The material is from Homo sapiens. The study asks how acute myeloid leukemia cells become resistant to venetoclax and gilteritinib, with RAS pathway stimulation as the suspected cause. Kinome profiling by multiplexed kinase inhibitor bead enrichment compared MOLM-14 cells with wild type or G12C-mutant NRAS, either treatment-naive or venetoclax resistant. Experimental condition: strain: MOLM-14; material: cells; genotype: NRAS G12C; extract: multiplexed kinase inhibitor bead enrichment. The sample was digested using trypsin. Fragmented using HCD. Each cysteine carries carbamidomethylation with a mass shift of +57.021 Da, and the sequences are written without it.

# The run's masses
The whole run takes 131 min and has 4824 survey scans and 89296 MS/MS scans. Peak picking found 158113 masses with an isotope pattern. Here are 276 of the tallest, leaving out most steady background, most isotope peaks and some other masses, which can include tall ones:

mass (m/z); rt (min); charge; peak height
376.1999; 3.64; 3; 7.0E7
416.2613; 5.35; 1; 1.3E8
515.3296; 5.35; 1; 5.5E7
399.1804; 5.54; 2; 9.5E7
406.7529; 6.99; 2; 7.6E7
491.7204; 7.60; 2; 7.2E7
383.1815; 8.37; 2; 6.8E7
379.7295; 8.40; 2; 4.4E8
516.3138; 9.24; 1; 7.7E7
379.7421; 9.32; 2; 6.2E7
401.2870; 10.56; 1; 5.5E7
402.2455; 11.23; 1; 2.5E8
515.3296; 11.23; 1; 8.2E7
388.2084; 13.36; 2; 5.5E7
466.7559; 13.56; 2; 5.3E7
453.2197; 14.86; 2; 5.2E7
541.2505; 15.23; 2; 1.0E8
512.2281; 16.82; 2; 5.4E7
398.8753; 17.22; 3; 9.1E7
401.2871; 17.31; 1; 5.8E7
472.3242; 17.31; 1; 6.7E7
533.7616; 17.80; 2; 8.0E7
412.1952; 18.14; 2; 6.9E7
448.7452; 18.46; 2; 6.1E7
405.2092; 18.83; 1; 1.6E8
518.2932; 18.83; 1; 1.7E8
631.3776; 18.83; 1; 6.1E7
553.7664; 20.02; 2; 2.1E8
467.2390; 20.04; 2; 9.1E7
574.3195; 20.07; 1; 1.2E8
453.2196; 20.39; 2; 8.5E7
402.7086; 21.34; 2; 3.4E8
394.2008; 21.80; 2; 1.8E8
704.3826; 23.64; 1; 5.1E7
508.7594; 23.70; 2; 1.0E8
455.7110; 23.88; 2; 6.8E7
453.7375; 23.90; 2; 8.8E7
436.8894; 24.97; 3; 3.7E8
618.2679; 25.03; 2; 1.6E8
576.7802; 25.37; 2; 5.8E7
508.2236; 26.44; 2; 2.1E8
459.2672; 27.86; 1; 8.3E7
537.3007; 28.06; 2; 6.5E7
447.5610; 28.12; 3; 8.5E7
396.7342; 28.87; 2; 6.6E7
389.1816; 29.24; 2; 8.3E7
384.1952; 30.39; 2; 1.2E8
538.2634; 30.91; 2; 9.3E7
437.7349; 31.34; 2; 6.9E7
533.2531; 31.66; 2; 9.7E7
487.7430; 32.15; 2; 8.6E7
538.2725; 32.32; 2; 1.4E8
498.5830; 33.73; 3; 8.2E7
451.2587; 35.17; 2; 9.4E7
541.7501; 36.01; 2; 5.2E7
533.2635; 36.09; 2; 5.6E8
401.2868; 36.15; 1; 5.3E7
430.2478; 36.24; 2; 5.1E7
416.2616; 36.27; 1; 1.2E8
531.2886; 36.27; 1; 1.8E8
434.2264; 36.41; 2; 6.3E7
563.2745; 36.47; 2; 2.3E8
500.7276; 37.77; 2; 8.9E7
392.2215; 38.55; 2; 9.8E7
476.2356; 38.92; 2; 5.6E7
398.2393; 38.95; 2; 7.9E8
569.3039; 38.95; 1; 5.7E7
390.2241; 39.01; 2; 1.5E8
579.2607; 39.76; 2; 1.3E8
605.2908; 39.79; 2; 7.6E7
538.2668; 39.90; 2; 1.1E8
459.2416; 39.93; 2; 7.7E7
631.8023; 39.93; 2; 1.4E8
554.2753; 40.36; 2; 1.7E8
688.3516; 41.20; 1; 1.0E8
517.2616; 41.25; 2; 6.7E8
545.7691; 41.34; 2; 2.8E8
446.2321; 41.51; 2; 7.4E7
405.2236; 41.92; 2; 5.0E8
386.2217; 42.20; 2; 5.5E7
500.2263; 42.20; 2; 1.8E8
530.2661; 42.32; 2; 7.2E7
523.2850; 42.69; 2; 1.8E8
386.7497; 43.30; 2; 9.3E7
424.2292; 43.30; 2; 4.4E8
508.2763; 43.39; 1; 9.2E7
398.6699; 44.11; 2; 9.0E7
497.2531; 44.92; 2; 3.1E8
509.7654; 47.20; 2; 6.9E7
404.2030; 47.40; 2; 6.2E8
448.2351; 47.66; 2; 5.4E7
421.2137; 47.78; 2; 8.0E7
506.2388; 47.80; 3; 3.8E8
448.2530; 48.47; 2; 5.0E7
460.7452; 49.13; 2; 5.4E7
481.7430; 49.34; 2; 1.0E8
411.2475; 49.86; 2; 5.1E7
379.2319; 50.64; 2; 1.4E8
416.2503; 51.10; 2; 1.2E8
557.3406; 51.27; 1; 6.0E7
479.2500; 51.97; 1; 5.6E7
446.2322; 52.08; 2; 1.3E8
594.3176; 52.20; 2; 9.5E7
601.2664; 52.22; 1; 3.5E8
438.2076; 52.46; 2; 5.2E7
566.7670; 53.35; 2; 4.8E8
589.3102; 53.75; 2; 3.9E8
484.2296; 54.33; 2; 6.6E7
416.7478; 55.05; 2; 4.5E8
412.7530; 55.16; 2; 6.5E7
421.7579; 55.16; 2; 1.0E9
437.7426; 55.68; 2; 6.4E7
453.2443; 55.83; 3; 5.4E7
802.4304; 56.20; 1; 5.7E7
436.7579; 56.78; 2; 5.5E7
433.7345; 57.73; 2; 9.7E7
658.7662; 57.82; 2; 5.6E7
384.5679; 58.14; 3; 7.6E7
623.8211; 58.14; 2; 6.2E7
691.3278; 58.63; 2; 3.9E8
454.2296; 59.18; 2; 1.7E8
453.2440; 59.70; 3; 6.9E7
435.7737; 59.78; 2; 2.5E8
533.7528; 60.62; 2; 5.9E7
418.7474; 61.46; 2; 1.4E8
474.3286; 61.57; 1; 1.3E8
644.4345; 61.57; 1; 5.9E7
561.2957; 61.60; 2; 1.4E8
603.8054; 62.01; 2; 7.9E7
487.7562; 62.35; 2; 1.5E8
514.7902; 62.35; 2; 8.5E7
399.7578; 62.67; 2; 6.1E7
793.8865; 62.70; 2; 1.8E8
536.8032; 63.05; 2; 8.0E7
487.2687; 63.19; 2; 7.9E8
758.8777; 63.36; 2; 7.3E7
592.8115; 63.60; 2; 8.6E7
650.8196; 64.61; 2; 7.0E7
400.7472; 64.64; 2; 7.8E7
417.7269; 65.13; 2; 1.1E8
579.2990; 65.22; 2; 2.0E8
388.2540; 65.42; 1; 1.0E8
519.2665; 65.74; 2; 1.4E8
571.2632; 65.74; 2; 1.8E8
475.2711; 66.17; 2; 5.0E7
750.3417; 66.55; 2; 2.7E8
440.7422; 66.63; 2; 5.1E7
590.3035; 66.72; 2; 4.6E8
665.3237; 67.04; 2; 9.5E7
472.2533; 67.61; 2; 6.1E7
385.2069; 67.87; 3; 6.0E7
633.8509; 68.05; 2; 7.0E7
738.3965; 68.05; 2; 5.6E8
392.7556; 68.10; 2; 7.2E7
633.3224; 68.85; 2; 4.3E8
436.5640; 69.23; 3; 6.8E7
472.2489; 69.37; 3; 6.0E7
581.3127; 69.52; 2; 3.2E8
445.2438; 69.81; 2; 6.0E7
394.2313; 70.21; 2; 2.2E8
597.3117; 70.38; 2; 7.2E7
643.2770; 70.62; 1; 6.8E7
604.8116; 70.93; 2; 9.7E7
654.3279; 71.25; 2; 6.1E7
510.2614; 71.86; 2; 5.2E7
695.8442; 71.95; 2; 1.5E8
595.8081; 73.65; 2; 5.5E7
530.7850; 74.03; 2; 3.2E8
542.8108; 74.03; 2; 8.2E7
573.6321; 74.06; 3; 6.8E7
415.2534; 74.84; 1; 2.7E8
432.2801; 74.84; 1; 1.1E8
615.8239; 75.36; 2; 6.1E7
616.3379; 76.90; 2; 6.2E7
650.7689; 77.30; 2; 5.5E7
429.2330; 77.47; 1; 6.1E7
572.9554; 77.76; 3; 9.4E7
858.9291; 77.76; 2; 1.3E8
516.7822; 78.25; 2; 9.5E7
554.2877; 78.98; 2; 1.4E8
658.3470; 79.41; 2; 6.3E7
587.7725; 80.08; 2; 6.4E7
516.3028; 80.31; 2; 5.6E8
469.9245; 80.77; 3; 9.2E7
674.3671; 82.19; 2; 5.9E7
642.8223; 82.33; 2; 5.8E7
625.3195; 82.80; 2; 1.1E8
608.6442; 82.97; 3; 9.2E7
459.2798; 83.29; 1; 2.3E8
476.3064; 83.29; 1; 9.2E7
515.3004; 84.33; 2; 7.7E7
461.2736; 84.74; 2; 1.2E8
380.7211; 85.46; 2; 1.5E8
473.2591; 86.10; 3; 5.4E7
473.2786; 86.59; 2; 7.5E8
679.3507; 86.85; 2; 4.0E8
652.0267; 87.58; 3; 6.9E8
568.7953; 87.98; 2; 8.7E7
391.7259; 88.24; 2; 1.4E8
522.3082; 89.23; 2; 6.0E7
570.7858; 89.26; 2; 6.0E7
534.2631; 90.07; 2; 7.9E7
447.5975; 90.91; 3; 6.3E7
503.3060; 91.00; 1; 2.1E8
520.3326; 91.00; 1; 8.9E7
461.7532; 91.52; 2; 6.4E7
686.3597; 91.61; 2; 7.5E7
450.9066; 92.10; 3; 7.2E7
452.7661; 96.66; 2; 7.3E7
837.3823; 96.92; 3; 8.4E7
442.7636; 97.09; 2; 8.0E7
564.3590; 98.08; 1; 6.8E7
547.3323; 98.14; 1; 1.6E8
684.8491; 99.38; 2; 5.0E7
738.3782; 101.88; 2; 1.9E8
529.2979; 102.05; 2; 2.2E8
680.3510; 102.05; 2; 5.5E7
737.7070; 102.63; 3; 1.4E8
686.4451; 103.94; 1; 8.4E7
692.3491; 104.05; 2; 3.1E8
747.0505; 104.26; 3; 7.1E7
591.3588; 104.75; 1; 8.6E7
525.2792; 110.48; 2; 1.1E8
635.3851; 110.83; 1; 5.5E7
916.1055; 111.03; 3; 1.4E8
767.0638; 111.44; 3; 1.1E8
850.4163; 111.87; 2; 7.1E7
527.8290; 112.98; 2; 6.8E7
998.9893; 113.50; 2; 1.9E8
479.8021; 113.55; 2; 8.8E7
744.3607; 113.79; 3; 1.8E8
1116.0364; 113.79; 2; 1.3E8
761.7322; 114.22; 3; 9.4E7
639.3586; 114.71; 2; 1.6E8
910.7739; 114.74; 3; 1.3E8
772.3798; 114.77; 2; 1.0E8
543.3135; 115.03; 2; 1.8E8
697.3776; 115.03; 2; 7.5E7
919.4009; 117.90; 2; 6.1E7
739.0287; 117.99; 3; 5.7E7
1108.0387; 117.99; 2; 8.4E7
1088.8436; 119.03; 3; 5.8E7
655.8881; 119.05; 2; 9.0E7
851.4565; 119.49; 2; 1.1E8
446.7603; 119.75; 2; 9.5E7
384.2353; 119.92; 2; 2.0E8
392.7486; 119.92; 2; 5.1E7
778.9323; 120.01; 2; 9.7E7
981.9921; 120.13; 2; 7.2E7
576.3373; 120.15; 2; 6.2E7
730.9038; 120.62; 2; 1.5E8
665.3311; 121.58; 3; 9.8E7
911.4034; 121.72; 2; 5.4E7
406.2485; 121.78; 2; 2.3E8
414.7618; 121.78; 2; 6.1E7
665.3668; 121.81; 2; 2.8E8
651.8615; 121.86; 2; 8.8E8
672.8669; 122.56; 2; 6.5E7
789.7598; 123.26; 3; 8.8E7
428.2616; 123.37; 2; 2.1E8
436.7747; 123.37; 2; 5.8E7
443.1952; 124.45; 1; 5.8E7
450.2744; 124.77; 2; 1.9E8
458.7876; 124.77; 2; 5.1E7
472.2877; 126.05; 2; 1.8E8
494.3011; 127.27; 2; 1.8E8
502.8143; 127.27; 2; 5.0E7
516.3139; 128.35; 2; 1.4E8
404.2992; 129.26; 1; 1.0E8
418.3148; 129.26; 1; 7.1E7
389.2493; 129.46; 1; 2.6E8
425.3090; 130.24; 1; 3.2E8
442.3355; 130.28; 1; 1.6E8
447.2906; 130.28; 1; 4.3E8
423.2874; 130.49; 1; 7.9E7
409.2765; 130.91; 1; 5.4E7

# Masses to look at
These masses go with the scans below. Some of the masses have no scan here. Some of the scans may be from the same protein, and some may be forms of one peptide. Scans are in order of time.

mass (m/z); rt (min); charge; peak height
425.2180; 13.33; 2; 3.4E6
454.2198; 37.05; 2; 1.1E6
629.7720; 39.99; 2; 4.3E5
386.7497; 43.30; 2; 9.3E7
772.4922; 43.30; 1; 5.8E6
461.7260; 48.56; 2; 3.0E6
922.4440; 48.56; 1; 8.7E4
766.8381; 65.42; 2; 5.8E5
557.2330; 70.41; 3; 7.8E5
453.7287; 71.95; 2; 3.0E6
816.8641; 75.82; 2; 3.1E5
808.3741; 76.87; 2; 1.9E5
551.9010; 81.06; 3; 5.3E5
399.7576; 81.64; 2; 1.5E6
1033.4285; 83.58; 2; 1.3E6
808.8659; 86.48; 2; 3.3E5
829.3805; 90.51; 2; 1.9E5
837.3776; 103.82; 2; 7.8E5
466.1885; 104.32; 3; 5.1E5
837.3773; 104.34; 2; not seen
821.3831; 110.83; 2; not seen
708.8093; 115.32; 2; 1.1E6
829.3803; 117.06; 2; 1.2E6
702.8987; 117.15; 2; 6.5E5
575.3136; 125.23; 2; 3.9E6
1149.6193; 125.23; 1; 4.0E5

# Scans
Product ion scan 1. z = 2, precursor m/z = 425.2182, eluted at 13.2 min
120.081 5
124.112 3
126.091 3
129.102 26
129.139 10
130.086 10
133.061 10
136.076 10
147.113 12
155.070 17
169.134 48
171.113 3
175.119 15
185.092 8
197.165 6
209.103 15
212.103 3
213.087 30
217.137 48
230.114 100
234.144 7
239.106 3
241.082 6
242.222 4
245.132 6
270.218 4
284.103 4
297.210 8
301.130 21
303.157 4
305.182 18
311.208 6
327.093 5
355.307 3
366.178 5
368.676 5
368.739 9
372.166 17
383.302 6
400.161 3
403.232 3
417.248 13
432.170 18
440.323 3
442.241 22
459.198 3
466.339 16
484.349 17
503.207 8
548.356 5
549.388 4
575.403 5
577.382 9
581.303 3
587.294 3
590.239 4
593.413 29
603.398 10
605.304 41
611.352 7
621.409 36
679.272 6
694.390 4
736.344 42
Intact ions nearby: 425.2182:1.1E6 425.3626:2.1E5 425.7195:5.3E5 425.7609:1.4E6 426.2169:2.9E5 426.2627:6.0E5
Sequence: IMYHASK
Certainty: confident
Fragment ions: y1 147.113 | y2 234.144 | y3 305.182 | y4 442.241 | y5 605.304 | y5(2+) 303.157 | y6 736.344 | y6(2+) 368.676 | b2 245.132 | y1-H2O 129.102 | y1-NH3 130.086 | y5-H2O 587.294 | a2 217.137 | int(YHA) 372.166 | int(MYH) 432.170 | int(YHAS) 459.198 | int(MYHA) 503.207 | Imm-Y 136.076

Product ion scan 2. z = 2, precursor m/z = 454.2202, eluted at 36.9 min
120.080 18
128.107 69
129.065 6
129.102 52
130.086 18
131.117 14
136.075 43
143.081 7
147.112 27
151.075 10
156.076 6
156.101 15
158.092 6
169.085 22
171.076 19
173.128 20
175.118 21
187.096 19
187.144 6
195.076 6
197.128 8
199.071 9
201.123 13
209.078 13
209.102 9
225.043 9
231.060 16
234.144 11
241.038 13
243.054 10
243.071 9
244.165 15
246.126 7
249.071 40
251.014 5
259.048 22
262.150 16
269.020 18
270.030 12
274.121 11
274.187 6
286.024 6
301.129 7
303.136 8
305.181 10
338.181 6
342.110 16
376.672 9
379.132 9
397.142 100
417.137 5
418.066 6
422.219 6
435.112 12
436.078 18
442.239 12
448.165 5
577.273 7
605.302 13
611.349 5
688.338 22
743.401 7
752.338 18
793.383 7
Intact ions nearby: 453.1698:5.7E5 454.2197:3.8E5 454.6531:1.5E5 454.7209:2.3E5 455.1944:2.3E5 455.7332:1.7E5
Compared with scan 1, this peptide measures about 58.00 Da heavier. Recurring here: scan 1's y1, y2, y3, y4 and y5. Shifted by that mass: that scan's b2 to 303.136.
Sequence: (ac)-IM(ox)YHASK
Certainty: probable
Fragment ions: y1 147.112 | y2 234.144 | y3 305.181 | y4 442.239 | y5 605.302 | y6 752.338 | y6(2+) 376.672 | b1 156.101 | b2 303.136 | y1-H2O 129.102 | y1-NH3 130.086 | y6-CH4SO 688.338 | a1 128.107 | prec-CH4SO(2+) 422.219 | int(M(ox)YH) 448.165 | Imm-Y 136.075

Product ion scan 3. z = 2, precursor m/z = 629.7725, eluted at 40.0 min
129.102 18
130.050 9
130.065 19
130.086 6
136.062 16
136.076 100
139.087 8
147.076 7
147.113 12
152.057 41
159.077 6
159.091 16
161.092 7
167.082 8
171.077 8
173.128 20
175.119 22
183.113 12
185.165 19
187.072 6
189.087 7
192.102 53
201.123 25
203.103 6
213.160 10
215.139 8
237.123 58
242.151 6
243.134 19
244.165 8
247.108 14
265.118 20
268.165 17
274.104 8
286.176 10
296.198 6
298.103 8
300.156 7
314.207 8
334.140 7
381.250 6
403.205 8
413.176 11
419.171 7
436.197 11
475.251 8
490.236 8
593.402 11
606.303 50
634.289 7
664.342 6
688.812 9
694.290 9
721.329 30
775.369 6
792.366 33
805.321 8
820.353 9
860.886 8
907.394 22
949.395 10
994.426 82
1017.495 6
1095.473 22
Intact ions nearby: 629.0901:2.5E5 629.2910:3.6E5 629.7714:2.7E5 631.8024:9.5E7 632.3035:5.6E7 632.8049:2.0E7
Sequence: YTSDADGLCTR
Certainty: confident
Fragment ions: y1 175.119 | y3 436.197 | y5 606.303 | y6 721.329 | y7 792.366 | y8 907.394 | y9 994.426 | y10 1095.473 | b2 265.118 | y3-NH3 419.171 | b2-H2O 247.108 | b3-H2O 334.140 | a2 237.123 | int(DA-CO) 159.077 | int(TS-CO) 161.092 | int(TS-H2O) 171.077 | int(DA) 187.072 | int(TS) 189.087 | int(SDA) 274.104 | Imm-Y 136.076

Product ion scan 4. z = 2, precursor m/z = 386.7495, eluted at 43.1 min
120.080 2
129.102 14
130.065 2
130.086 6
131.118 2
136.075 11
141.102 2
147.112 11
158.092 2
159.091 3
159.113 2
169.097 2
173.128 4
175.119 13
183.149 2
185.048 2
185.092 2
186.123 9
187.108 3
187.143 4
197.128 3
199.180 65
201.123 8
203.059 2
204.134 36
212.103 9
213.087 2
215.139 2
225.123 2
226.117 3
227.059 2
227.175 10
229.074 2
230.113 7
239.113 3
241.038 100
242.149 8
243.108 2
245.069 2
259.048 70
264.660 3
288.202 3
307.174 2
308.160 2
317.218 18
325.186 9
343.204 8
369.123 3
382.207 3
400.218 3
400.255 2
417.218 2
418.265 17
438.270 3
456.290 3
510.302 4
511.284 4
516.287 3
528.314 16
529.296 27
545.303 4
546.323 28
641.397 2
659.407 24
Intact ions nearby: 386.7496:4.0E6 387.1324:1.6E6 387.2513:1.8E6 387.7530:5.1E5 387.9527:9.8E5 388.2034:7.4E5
Sequence: LLQTIGK
Certainty: confident
Fragment ions: y1 147.112 | y2 204.134 | y3 317.218 | y4 418.265 | y5 546.323 | y6 659.407 | b2 227.175 | y1-H2O 129.102 | y1-NH3 130.086 | y2-H2O 186.123 | y2-NH3 187.108 | y4-H2O 400.255 | y4-NH3(2+) 201.123 | y5-H2O 528.314 | y5-NH3 529.296 | y5-H2O(2+) 264.660 | y6-H2O 641.397 | b4-H2O 438.270 | a2 199.180 | int(TI-CO) 187.143 | int(TI-H2O) 197.128 | int(QT-H2O) 212.103 | int(TI) 215.139 | int(QT) 230.113 | int(LQ) 242.149 | int(QTIG) 400.218

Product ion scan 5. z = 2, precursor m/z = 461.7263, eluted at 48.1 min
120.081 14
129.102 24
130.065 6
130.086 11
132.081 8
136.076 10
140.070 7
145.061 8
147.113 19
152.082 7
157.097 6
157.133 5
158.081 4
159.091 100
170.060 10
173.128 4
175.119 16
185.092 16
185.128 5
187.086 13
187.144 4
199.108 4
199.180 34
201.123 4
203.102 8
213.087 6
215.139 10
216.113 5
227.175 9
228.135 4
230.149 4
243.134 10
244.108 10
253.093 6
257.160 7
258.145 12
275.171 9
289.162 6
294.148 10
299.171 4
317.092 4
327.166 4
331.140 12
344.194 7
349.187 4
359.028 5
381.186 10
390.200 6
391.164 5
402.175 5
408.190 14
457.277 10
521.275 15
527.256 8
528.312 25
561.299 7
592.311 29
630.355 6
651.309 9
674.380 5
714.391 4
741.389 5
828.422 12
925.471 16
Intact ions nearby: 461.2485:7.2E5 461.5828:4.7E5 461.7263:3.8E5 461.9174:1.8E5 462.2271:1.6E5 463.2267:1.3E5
Sequence: SGWALNM(ox)K
Certainty: confident
Fragment ions: y1 147.113 | y2 294.148 | y3 408.190 | y4 521.275 | y5 592.311 | b2 145.061 | b3 331.140 | b4 402.175 | y1-H2O 129.102 | y1-NH3 130.086 | y2-CH4SO 230.149 | y3-CH4SO 344.194 | y3-NH3 391.164 | y4-CH4SO 457.277 | y5-CH4SO 528.312 | y6-CH4SO 714.391 | y6-NH3(2+) 381.186 | int(ALN) 299.171 | Imm-W 159.091
Another precursor seems to contribute: LLETPSTLHDQK [z=3] - b2 227.175 | y2 275.171 | y3 390.200 | y4 527.256 | y6 741.389 | y7 828.422 | y8 925.471

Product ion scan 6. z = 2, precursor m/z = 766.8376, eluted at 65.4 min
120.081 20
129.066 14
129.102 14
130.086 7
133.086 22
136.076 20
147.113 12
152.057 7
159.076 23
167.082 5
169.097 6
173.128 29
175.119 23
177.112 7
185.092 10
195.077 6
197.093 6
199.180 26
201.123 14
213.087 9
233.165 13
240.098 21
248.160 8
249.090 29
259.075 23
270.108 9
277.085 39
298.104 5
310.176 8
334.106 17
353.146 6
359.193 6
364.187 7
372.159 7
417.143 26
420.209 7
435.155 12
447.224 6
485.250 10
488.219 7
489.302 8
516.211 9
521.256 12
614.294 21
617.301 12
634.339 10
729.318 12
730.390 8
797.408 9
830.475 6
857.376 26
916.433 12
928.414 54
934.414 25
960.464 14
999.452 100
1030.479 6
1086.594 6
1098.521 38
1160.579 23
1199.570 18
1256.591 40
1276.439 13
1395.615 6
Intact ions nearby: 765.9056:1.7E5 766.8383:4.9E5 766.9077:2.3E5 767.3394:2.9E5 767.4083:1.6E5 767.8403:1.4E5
Sequence: M(ox)EGTVAAQDEFYR
Certainty: confident
Fragment ions: y1 175.119 | y3 485.250 | y4 614.294 | y5 729.318 | y6 857.376 | y7 928.414 | y8 999.452 | y9 1098.521 | y10 1199.570 | y11 1256.591 | b2 277.085 | b3 334.106 | b4 435.155 | b2-CH4SO 213.087 | b2-H2O 259.075 | b3-CH4SO 270.108 | b4-H2O 417.143 | b5-H2O 516.211 | a2 249.090 | int(GT) 159.076 | int(TV-CO) 173.128 | int(TV) 201.123 | Imm-F 120.081 | Imm-Y 136.076

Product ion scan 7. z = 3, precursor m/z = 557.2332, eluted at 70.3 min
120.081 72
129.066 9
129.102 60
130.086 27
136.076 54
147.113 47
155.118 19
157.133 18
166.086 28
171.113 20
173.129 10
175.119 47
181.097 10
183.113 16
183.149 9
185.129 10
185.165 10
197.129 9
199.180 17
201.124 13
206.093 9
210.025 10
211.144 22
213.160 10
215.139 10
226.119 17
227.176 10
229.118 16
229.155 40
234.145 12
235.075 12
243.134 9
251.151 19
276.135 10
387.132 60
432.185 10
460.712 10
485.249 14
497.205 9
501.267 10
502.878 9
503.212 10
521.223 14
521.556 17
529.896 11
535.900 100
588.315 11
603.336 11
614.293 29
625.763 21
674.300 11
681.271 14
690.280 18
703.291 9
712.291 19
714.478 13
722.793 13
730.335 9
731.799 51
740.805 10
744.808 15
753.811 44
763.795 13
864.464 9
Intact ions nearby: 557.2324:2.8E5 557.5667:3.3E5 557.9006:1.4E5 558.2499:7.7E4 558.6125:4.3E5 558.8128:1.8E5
Sequence: unidentified

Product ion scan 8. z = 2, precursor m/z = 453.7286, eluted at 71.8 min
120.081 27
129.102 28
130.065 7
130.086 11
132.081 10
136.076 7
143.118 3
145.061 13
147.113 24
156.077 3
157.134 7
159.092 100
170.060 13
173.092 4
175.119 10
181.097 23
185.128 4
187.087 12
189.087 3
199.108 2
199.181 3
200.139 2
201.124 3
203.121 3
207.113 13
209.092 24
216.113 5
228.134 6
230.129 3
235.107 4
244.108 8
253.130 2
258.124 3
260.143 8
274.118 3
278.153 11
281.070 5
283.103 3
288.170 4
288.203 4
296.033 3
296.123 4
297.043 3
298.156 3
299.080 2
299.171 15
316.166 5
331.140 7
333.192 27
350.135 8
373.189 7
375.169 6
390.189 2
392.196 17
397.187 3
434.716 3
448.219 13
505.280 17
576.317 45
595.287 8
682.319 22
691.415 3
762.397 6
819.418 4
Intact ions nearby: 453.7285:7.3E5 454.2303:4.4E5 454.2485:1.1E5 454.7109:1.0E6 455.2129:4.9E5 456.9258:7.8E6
Compared with scan 5, this peptide measures about 16.00 Da lighter. The peaks in common include scan 5's b2, b3 and y1. Moved by the same mass: that scan's y2 to 278.153, y3 to 392.196, y4 to 505.280, y5 to 576.317.
Sequence: SGWALNMK
Certainty: confident
Fragment ions: y1 147.113 | y2 278.153 | y3 392.196 | y4 505.280 | y5 576.317 | y6 762.397 | y7 819.418 | b2 145.061 | b3 331.140 | y1-H2O 129.102 | y1-NH3 130.086 | y2-H2O 260.143 | y3-NH3 375.169 | y6-NH3(2+) 373.189 | int(AL-CO) 157.134 | int(AL) 185.128 | int(LN-CO) 200.139 | int(GW-CO) 216.113 | int(LN) 228.134 | int(WA-CO) 230.129 | int(GW) 244.108 | int(WA) 258.124 | int(ALN) 299.171 | Imm-W 159.092

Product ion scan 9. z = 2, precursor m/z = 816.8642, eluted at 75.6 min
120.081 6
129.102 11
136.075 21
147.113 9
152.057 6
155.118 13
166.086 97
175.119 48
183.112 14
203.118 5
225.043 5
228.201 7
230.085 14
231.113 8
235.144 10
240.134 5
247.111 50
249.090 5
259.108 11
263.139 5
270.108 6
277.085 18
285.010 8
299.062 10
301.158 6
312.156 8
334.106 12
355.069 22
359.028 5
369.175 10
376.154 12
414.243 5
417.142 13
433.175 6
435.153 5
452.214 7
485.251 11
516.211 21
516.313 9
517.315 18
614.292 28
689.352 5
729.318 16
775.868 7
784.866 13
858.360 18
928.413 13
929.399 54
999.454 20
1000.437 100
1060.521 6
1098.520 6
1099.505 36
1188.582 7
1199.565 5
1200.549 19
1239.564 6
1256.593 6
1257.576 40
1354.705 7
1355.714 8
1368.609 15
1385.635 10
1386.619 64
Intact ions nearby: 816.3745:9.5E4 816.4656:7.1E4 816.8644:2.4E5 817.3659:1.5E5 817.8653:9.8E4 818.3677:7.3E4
Compared with scan 6, the neutral mass is about 100.05 Da heavier. Recurring here: scan 6's y1, y3, y4 and y5. Moved by the same mass: scan 6's y8 to 1099.505 (y9 here).
Sequence: VM(ox)EGTVAAQ(deam)DEFYR
Certainty: confident
Fragment ions: y1 175.119 | y3 485.251 | y4 614.292 | y5 729.318 | y6 858.360 | y7 929.399 | y8 1000.437 | y9 1099.505 | y10 1200.549 | y11 1257.576 | y12 1386.619 | b2 247.111 | b3 376.154 | b4 433.175 | y11-H2O 1239.564 | y12-H2O 1368.609 | b2-CH4SO 183.112 | b3-CH4SO 312.156 | b4-CH4SO 369.175 | b5-H2O 516.211 | prec-CH4SO(2+) 784.866 | int(M(ox)E-CO) 249.090 | int(M(ox)E) 277.085 | int(M(ox)EG) 334.106 | int(M(ox)EGT) 435.153 | Imm-F 120.081 | Imm-Y 136.075

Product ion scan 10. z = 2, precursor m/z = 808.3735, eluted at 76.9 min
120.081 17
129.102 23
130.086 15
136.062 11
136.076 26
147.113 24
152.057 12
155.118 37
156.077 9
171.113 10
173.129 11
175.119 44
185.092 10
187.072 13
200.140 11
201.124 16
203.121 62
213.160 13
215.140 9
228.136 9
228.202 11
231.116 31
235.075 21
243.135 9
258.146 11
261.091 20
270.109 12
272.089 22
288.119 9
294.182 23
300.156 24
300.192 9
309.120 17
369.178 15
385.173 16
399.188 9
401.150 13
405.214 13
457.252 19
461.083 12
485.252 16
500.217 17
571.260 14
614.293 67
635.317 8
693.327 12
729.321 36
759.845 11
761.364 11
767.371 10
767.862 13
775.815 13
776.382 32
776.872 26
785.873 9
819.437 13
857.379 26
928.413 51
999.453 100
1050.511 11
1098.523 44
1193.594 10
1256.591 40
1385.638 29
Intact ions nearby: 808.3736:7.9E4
Relative to scan 9, this peptide measures about 16.98 Da lighter. Shared peaks include that scan's y1, y3, y4 and y5.
Sequence: VMEGTVAAQDEFYR
Certainty: confident
Fragment ions: y1 175.119 | y3 485.252 | y4 614.293 | y5 729.321 | y6 857.379 | y7 928.413 | y8 999.453 | y9 1098.523 | y11 1256.591 | y12 1385.638 | y12(2+) 693.327 | b2 231.116 | b5-H2O 500.217 | a2 203.121 | int(VA) 171.113 | int(TV-CO) 173.129 | int(EG) 187.072 | int(TV) 201.124 | int(GTV) 258.146 | int(ME) 261.091 | int(EGT-H2O) 270.109 | int(EGT) 288.119 | Imm-F 120.081 | Imm-Y 136.076

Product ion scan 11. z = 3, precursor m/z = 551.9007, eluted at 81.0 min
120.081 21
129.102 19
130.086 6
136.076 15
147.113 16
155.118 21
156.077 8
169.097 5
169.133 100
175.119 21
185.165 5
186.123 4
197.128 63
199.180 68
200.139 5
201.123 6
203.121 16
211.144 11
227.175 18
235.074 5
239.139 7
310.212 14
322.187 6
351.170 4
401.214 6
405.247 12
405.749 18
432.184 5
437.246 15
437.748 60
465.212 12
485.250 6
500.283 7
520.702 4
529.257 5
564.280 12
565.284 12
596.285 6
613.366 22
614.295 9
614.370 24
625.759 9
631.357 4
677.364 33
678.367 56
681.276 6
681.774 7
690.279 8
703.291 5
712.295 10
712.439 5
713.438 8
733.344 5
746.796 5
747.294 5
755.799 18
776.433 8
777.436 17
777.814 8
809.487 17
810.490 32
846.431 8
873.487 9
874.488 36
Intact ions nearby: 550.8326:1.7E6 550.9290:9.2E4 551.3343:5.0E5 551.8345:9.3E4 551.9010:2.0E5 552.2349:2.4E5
Sequence: VMEGTVAAQDEFYR, carrying a calcium ion in place of two protons (+37.947 Da) at an undetermined site
Certainty: possible
Fragment ions: y1 175.119 | y3 485.250 | y4 614.295 | y11(3+) 432.184 | y12(2+) 712.295 | y13(2+) 777.814 | y4-H2O 596.285 | y12-H2O(2+) 703.291 | a2 203.121 | Imm-F 120.081 | Imm-Y 136.076

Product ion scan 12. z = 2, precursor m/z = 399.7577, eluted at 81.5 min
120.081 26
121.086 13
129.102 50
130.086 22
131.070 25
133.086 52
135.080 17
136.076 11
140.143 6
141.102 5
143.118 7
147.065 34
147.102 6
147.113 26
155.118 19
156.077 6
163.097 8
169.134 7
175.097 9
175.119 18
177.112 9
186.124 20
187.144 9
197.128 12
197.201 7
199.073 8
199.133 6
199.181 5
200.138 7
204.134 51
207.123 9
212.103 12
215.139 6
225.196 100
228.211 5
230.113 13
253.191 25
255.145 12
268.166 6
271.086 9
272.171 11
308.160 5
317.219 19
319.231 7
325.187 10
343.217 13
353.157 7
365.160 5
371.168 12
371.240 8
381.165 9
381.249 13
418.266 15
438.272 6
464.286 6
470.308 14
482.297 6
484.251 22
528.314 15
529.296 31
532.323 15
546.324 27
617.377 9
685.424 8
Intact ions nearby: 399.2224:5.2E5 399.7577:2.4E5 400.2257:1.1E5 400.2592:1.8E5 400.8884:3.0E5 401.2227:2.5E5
Sequence: unknown

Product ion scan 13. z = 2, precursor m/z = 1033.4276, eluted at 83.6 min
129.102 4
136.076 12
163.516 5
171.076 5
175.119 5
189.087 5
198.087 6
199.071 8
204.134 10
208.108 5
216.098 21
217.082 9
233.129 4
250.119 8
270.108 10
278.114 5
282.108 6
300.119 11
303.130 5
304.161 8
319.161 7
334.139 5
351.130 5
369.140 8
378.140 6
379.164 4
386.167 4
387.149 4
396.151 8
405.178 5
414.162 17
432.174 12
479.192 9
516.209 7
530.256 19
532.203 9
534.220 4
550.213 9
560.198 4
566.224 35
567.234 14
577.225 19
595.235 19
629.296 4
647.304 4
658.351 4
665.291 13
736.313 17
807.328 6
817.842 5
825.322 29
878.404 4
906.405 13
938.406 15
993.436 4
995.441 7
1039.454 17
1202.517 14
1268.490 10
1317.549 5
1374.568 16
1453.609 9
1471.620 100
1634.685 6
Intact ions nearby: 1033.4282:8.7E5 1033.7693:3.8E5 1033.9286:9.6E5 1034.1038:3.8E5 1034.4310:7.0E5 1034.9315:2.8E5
Sequence: ESTNYPGDYTLCVSCDGK
Certainty: confident
Fragment ions: y2 204.134 | y3 319.161 | y4 479.192 | y5 566.224 | y6 665.291 | y7 825.322 | y8 938.406 | y9 1039.454 | y10 1202.517 | y11 1317.549 | y12 1374.568 | y13 1471.620 | y13(2+) 736.313 | y14 1634.685 | y14(2+) 817.842 | b2 217.082 | b4 432.174 | b5 595.235 | y1-H2O 129.102 | y13-H2O 1453.609 | b2-H2O 199.071 | b3-H2O 300.119 | b4-H2O 414.162 | b5-H2O 577.225 | a2 189.087 | int(TN-H2O) 198.087 | int(TN) 216.098 | int(NY-CO) 250.119 | int(PGD) 270.108 | int(NY) 278.114 | int(STN) 303.130 | int(TNY) 379.164 | int(PGDYT) 534.220 | int(PGDYTL) 647.304 | Imm-Y 136.076

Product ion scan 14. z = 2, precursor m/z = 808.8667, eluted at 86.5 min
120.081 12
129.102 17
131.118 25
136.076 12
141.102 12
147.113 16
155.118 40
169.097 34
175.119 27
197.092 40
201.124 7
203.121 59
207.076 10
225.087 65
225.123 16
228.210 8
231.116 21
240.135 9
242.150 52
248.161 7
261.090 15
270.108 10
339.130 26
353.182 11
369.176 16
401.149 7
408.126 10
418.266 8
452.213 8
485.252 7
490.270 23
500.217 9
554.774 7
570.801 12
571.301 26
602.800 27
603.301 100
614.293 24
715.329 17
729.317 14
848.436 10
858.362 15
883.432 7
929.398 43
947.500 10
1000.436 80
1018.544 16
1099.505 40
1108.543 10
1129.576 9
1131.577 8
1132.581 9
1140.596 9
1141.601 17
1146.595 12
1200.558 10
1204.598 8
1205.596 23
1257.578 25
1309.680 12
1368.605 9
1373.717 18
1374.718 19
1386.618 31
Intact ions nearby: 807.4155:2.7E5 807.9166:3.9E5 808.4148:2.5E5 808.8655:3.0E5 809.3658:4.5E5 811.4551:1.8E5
Compared with scan 10, this peptide measures about 0.99 Da heavier. Recurring here: scan 10's b2, y1, y3, y4 and y5. Moved by the same mass: scan 10's y6 to 858.362, y7 to 929.398, y8 to 1000.436, y9 to 1099.505, y11 to 1257.578.
Sequence: VMEGTVAAQ(deam)DEFYR
Certainty: confident
Fragment ions: y1 175.119 | y3 485.252 | y4 614.293 | y5 729.317 | y6 858.362 | y7 929.398 | y8 1000.436 | y9 1099.505 | y10 1200.558 | y11 1257.578 | y12 1386.618 | b2 231.116 | y12-H2O 1368.605 | b5-H2O 500.217 | a2 203.121 | int(VAA) 242.150 | Imm-F 120.081 | Imm-Y 136.076

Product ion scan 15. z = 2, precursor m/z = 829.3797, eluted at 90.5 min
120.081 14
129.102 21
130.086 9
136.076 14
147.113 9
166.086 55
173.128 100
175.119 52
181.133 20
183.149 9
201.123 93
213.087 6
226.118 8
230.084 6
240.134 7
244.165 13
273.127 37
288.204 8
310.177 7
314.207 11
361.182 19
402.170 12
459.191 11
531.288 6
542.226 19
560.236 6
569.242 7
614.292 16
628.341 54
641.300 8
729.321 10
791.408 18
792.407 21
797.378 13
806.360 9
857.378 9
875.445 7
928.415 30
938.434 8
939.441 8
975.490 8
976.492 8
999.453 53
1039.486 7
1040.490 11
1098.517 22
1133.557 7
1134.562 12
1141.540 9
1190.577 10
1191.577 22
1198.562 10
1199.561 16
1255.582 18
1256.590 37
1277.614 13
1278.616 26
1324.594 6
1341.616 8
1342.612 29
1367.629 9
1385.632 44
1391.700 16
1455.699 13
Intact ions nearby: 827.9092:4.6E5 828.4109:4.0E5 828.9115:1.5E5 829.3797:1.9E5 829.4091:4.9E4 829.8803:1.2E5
Relative to scan 10, the neutral mass is about 42.01 Da heavier. The peaks in common include scan 10's y4, y5, y6, y7, y8, y9, y11 and y12. Shifted by that mass: scan 10's b2 to 273.127.
Sequence: (ac)-VMEGTVAAQDEFYR
Certainty: likely
Fragment ions: y1 175.119 | y4 614.292 | y5 729.321 | y6 857.378 | y7 928.415 | y8 999.453 | y9 1098.517 | y10 1199.561 | y11 1256.590 | y12 1385.632 | b2 273.127 | b3 402.170 | b4 459.191 | b5 560.236 | y12-H2O 1367.629 | b5-H2O 542.226 | b6-H2O 641.300 | Imm-F 120.081 | Imm-Y 136.076

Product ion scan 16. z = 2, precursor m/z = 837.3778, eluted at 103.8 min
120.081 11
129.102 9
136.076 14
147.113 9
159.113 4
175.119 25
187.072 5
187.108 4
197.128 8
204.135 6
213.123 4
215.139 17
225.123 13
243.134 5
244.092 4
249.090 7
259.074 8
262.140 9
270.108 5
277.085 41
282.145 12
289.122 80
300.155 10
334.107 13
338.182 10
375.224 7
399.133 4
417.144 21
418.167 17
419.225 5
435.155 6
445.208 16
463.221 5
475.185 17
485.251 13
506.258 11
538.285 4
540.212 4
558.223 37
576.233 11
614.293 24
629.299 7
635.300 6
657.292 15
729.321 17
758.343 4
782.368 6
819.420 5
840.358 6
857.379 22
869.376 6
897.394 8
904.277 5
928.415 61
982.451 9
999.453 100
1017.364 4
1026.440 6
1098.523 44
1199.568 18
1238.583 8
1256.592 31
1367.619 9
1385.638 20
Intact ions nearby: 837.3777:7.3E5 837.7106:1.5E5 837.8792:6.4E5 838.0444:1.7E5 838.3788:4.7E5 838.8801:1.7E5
Relative to scan 9, the neutral mass is about 41.03 Da heavier. Recurring here: scan 9's y1, y3, y4 and y5.
Sequence: (ac)-VM(ox)EGTVAAQDEFYR
Certainty: probable
Fragment ions: y1 175.119 | y2 338.182 | y3 485.251 | y4 614.293 | y5 729.321 | y6 857.379 | y7 928.415 | y8 999.453 | y9 1098.523 | y10 1199.568 | y11 1256.592 | y12 1385.638 | b2 289.122 | b3 418.167 | b4 475.185 | b5 576.233 | y6-NH3 840.358 | y11-H2O 1238.583 | y12-H2O 1367.619 | b2-CH4SO 225.123 | b5-H2O 558.223 | b6-H2O 657.292 | int(EG) 187.072 | int(QD) 244.092 | int(M(ox)E-CO) 249.090 | int(M(ox)E-H2O) 259.074 | int(M(ox)E) 277.085 | int(M(ox)EG) 334.107 | int(M(ox)EGT) 435.155 | Imm-F 120.081 | Imm-Y 136.076

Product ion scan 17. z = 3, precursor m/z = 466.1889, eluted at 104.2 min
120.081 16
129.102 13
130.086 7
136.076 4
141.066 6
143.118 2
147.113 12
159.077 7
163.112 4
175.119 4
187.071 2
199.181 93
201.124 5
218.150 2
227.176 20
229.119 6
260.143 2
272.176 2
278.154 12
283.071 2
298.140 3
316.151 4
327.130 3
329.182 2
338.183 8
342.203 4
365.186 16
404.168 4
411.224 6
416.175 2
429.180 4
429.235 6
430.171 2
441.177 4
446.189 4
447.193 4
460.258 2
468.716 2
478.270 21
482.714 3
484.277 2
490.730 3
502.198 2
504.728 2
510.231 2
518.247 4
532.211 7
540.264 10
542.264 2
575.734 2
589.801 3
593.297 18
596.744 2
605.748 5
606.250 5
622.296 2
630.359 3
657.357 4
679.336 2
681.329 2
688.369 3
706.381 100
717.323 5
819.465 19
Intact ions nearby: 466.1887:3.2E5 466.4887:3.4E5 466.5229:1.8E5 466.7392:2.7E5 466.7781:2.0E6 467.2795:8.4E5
Sequence: GEFGDVMLGDYR with a calcium ion in place of two protons (+37.947 Da) (unlocalised)
Certainty: unlikely
Fragment ions: y1 175.119 | y2 338.183 | y4 510.231 | y9(2+) 532.211 | y10(2+) 605.748 | y10(3+) 404.168 | b2 187.071 | y10-H2O(2+) 596.744 | a2 159.077 | Imm-F 120.081 | Imm-Y 136.076 | y10(2+) isotope 606.250

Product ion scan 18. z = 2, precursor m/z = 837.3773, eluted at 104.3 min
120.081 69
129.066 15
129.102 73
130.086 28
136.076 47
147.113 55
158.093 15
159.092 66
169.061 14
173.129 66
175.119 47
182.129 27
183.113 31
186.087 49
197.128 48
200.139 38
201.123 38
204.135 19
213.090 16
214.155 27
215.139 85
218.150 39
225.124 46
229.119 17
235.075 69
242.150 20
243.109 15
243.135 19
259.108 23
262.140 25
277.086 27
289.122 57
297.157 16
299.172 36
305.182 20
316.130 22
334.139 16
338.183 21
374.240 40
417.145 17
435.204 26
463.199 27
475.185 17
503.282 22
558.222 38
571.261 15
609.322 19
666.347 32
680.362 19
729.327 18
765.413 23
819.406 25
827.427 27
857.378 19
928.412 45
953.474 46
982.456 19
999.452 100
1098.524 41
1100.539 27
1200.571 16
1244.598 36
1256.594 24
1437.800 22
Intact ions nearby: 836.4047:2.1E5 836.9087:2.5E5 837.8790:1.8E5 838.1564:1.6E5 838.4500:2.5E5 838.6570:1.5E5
The same precursor as scan 16. The peaks in common include scan 16's y1, y2, y5, y6, y7, y8, y9 and y11.
Sequence: (ac)-VM(ox)EGTVAAQDEFYR
Certainty: probable
Fragment ions: y1 175.119 | y2 338.183 | y5 729.327 | y6 857.378 | y7 928.412 | y8 999.452 | y9 1098.524 | y11 1256.594 | b2 289.122 | b4 475.185 | y1-NH3 158.093 | b2-CH4SO 225.124 | b5-H2O 558.222 | int(VAA) 242.150 | Imm-F 120.081 | Imm-Y 136.076

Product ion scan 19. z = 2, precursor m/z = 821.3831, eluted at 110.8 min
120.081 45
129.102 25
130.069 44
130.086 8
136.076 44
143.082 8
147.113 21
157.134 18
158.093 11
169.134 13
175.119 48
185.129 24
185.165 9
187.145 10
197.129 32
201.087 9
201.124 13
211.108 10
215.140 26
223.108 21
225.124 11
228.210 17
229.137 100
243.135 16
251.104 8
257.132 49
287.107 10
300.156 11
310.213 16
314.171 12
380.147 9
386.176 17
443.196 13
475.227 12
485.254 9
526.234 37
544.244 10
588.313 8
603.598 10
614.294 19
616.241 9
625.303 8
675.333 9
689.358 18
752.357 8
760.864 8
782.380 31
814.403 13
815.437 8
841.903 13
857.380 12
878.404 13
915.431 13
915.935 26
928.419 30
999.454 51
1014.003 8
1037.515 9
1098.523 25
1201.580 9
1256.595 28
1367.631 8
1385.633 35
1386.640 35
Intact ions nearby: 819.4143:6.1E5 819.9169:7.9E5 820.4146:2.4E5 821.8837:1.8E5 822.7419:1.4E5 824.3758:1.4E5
Compared with scan 10, this peptide measures about 26.02 Da heavier. The peaks in common include scan 10's y3, y4, y6, y7, y8, y9, y11 and y12. Shifted by that mass: scan 10's b2 to 257.132.
Sequence: (+26)-VMEGTVAAQDEFYR
Certainty: likely
Fragment ions: y1 175.119 | y3 485.254 | y4 614.294 | y6 857.380 | y7 928.419 | y8 999.454 | y9 1098.523 | y11 1256.595 | y12 1385.633 | b2 257.132 | b3 386.176 | b4 443.196 | b5 544.244 | y1-NH3 158.093 | y12-H2O 1367.631 | b5-H2O 526.234 | b6-H2O 625.303 | a2 229.137 | int(AA) 143.082 | int(TV) 201.124 | Imm-F 120.081 | Imm-Y 136.076 | y12 isotope 1386.640

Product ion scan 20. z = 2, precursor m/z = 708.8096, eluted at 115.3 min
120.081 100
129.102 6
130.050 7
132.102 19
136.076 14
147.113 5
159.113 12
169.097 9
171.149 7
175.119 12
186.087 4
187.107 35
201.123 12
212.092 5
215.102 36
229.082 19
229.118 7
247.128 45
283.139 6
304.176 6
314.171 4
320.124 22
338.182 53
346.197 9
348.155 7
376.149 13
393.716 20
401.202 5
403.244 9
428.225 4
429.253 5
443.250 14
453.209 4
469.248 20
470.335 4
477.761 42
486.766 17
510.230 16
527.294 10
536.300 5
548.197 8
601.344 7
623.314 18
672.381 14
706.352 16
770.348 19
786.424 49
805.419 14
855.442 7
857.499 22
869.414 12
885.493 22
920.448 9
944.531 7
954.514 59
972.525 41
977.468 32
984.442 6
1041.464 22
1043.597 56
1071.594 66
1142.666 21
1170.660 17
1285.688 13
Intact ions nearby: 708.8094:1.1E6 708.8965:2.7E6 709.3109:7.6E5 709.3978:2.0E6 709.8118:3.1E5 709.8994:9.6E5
Sequence: (ac)-GEFGDVM(ox)LGDYR
Certainty: probable
Fragment ions: y1 175.119 | y2 338.182 | y3 453.209 | y4 510.230 | y5 623.314 | y6 770.348 | y7 869.414 | y8 984.442 | y9 1041.464 | b2 229.082 | b3 376.149 | b5 548.197 | y6-CH4SO 706.352 | y7-CH4SO 805.419 | y8-CH4SO 920.448 | y9-CH4SO 977.468 | a3 348.155 | int(FGD) 320.124 | Imm-F 120.081 | Imm-Y 136.076

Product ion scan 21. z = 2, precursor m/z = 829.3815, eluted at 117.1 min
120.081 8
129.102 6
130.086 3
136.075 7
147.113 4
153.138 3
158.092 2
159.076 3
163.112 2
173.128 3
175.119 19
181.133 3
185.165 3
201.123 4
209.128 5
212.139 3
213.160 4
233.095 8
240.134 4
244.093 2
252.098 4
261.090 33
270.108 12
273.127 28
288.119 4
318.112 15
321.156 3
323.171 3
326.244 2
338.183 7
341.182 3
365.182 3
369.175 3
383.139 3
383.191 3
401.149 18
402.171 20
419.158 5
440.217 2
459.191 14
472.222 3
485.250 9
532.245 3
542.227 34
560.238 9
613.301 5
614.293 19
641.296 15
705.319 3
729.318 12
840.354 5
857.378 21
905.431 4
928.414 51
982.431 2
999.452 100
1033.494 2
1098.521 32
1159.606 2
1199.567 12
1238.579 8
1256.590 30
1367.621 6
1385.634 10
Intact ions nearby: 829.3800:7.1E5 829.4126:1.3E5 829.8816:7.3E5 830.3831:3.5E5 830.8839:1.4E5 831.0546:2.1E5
Against scan 18, the neutral mass is about 15.99 Da lighter. The peaks in common include that scan's y1, y2, y5, y6, y7, y8, y9 and y11. Moved by the same mass: that scan's b2 to 273.127, b4 to 459.191.
Sequence: (ac)-VMEGTVAAQDEFYR
Certainty: probable
Fragment ions: y1 175.119 | y2 338.183 | y3 485.250 | y4 614.293 | y5 729.318 | y6 857.378 | y7 928.414 | y8 999.452 | y9 1098.521 | y10 1199.567 | y11 1256.590 | y12 1385.634 | b2 273.127 | b3 402.171 | b4 459.191 | b5 560.238 | y1-NH3 158.092 | y2-NH3 321.156 | y6-NH3 840.354 | y8-NH3 982.431 | y11-H2O 1238.579 | y12-H2O 1367.621 | b5-H2O 542.227 | b6-H2O 641.296 | a5 532.245 | int(GT) 159.076 | int(TV-CO) 173.128 | int(TV) 201.123 | int(ME-CO) 233.095 | int(QD) 244.093 | int(ME) 261.090 | int(EGT-H2O) 270.108 | int(EGT) 288.119 | int(MEG) 318.112 | int(MEGT) 419.158 | Imm-F 120.081 | Imm-Y 136.075

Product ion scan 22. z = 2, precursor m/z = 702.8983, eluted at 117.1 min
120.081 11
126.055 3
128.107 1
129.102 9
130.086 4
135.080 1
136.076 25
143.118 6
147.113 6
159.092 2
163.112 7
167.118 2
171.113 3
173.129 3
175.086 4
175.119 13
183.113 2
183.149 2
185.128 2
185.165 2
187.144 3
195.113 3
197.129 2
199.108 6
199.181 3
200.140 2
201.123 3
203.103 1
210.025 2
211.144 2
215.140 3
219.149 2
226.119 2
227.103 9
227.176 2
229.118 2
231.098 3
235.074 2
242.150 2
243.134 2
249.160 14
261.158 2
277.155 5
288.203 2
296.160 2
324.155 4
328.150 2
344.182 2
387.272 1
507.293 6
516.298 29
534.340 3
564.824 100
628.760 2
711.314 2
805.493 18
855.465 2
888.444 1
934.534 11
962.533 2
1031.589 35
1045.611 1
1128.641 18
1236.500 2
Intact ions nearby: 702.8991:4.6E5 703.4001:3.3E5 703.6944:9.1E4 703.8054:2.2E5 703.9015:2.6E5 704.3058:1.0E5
Sequence: LYPPETGLFLVR
Certainty: confident
Fragment ions: y1 175.119 | y3 387.272 | y4 534.340 | y7 805.493 | y8 934.534 | y9 1031.589 | y9(2+) 516.298 | y10 1128.641 | y10(2+) 564.824 | b2 277.155 | y9-H2O(2+) 507.293 | a2 249.160 | int(GL-CO) 143.118 | int(PP-CO) 167.118 | int(GL) 171.113 | int(PP) 195.113 | int(PE-CO) 199.108 | int(ET-CO) 203.103 | int(PE) 227.103 | int(ET) 231.098 | int(LF) 261.158 | int(PPE) 324.155 | int(PET) 328.150 | Imm-F 120.081 | Imm-Y 136.076

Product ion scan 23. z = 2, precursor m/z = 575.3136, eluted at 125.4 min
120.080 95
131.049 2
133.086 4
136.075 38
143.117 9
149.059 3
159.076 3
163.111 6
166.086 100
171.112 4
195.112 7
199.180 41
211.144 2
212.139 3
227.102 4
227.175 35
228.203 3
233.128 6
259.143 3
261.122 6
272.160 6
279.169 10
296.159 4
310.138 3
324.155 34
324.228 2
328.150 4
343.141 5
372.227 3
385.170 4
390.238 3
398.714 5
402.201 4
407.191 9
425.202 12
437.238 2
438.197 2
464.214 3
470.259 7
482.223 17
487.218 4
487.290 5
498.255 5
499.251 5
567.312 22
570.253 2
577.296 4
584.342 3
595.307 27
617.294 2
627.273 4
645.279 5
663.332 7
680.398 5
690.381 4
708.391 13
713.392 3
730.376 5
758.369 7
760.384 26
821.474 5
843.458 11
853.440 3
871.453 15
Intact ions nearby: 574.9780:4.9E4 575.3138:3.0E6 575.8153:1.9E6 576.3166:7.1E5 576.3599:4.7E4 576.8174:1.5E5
Sequence: LLYPPETGLF
Certainty: confident
Fragment ions: y1 166.086 | y2 279.169 | y4 437.238 | y6 663.332 | y7 760.384 | b2 227.175 | b3 390.238 | b4 487.290 | b5 584.342 | b8 871.453 | b3-H2O 372.227 | b8-H2O 853.440 | a2 199.180 | a8 843.458 | int(GL-CO) 143.117 | int(TG) 159.076 | int(GL) 171.112 | int(PP) 195.112 | int(PE) 227.102 | int(YP-CO) 233.128 | int(YP) 261.122 | int(TGL) 272.160 | int(PET-H2O) 310.138 | int(PPE) 324.155 | int(PET) 328.150 | int(PETG) 385.170 | int(PPET) 425.202 | int(PPETG) 482.223 | int(YPPE) 487.218 | int(PETGL) 498.255 | int(PPETGL) 595.307 | Imm-F 120.080 | Imm-Y 136.075

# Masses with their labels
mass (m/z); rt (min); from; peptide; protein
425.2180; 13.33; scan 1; IMYHASK; CSK
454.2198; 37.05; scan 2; (ac)-IM(ox)YHASK; CSK
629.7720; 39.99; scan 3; YTSDADGLCTR; CSK
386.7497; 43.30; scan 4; LLQTIGK; CSK
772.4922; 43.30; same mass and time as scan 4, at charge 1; LLQTIGK; CSK
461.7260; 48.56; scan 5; SGWALNM(ox)K; CSK
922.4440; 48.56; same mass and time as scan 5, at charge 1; SGWALNM(ox)K; CSK
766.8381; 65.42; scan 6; M(ox)EGTVAAQDEFYR; CSK
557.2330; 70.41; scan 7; unlabelled; -
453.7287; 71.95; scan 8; SGWALNMK; CSK
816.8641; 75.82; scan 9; VM(ox)EGTVAAQ(deam)DEFYR; CSK
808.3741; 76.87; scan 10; VMEGTVAAQDEFYR; CSK
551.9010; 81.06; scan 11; VMEGTVAAQDEFYR + a calcium ion in place of two protons (+37.947 Da) (site open) (only a guess); CSK, if the peptide is right
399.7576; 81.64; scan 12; unlabelled; -
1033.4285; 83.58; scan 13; ESTNYPGDYTLCVSCDGK; CSK
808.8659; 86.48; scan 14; VMEGTVAAQ(deam)DEFYR; CSK
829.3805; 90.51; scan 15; (ac)-VMEGTVAAQDEFYR (uncertain); CSK, if the peptide is right
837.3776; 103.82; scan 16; (ac)-VM(ox)EGTVAAQDEFYR; CSK
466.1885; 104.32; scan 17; GEFGDVMLGDYR, carrying a calcium ion in place of two protons (+37.947 Da) at an undetermined site (only a guess); CSK, if the peptide is right
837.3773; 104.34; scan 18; (ac)-VM(ox)EGTVAAQDEFYR; CSK
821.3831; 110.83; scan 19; (+26)-VMEGTVAAQDEFYR (uncertain); CSK, if the peptide is right
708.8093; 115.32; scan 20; (ac)-GEFGDVM(ox)LGDYR; CSK
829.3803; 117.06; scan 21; (ac)-VMEGTVAAQDEFYR; CSK
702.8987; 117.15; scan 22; LYPPETGLFLVR; CSK
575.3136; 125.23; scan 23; LLYPPETGLF; CSK
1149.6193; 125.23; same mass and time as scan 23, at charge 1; LLYPPETGLF; CSK

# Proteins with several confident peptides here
- Scans 1, 2, 3, 4, 5, 6, 8, 9, 10, 13, 14, 16, 18, 20, 21, 22 and 23: 10 peptides of Tyrosine-protein kinase CSK (CSK, P41240). These scans cover residues 95-125, 131-137, 156-166, 172-193 and 197-215 of its 450 residues. Scans 11, 15, 17 and 19 may belong here too.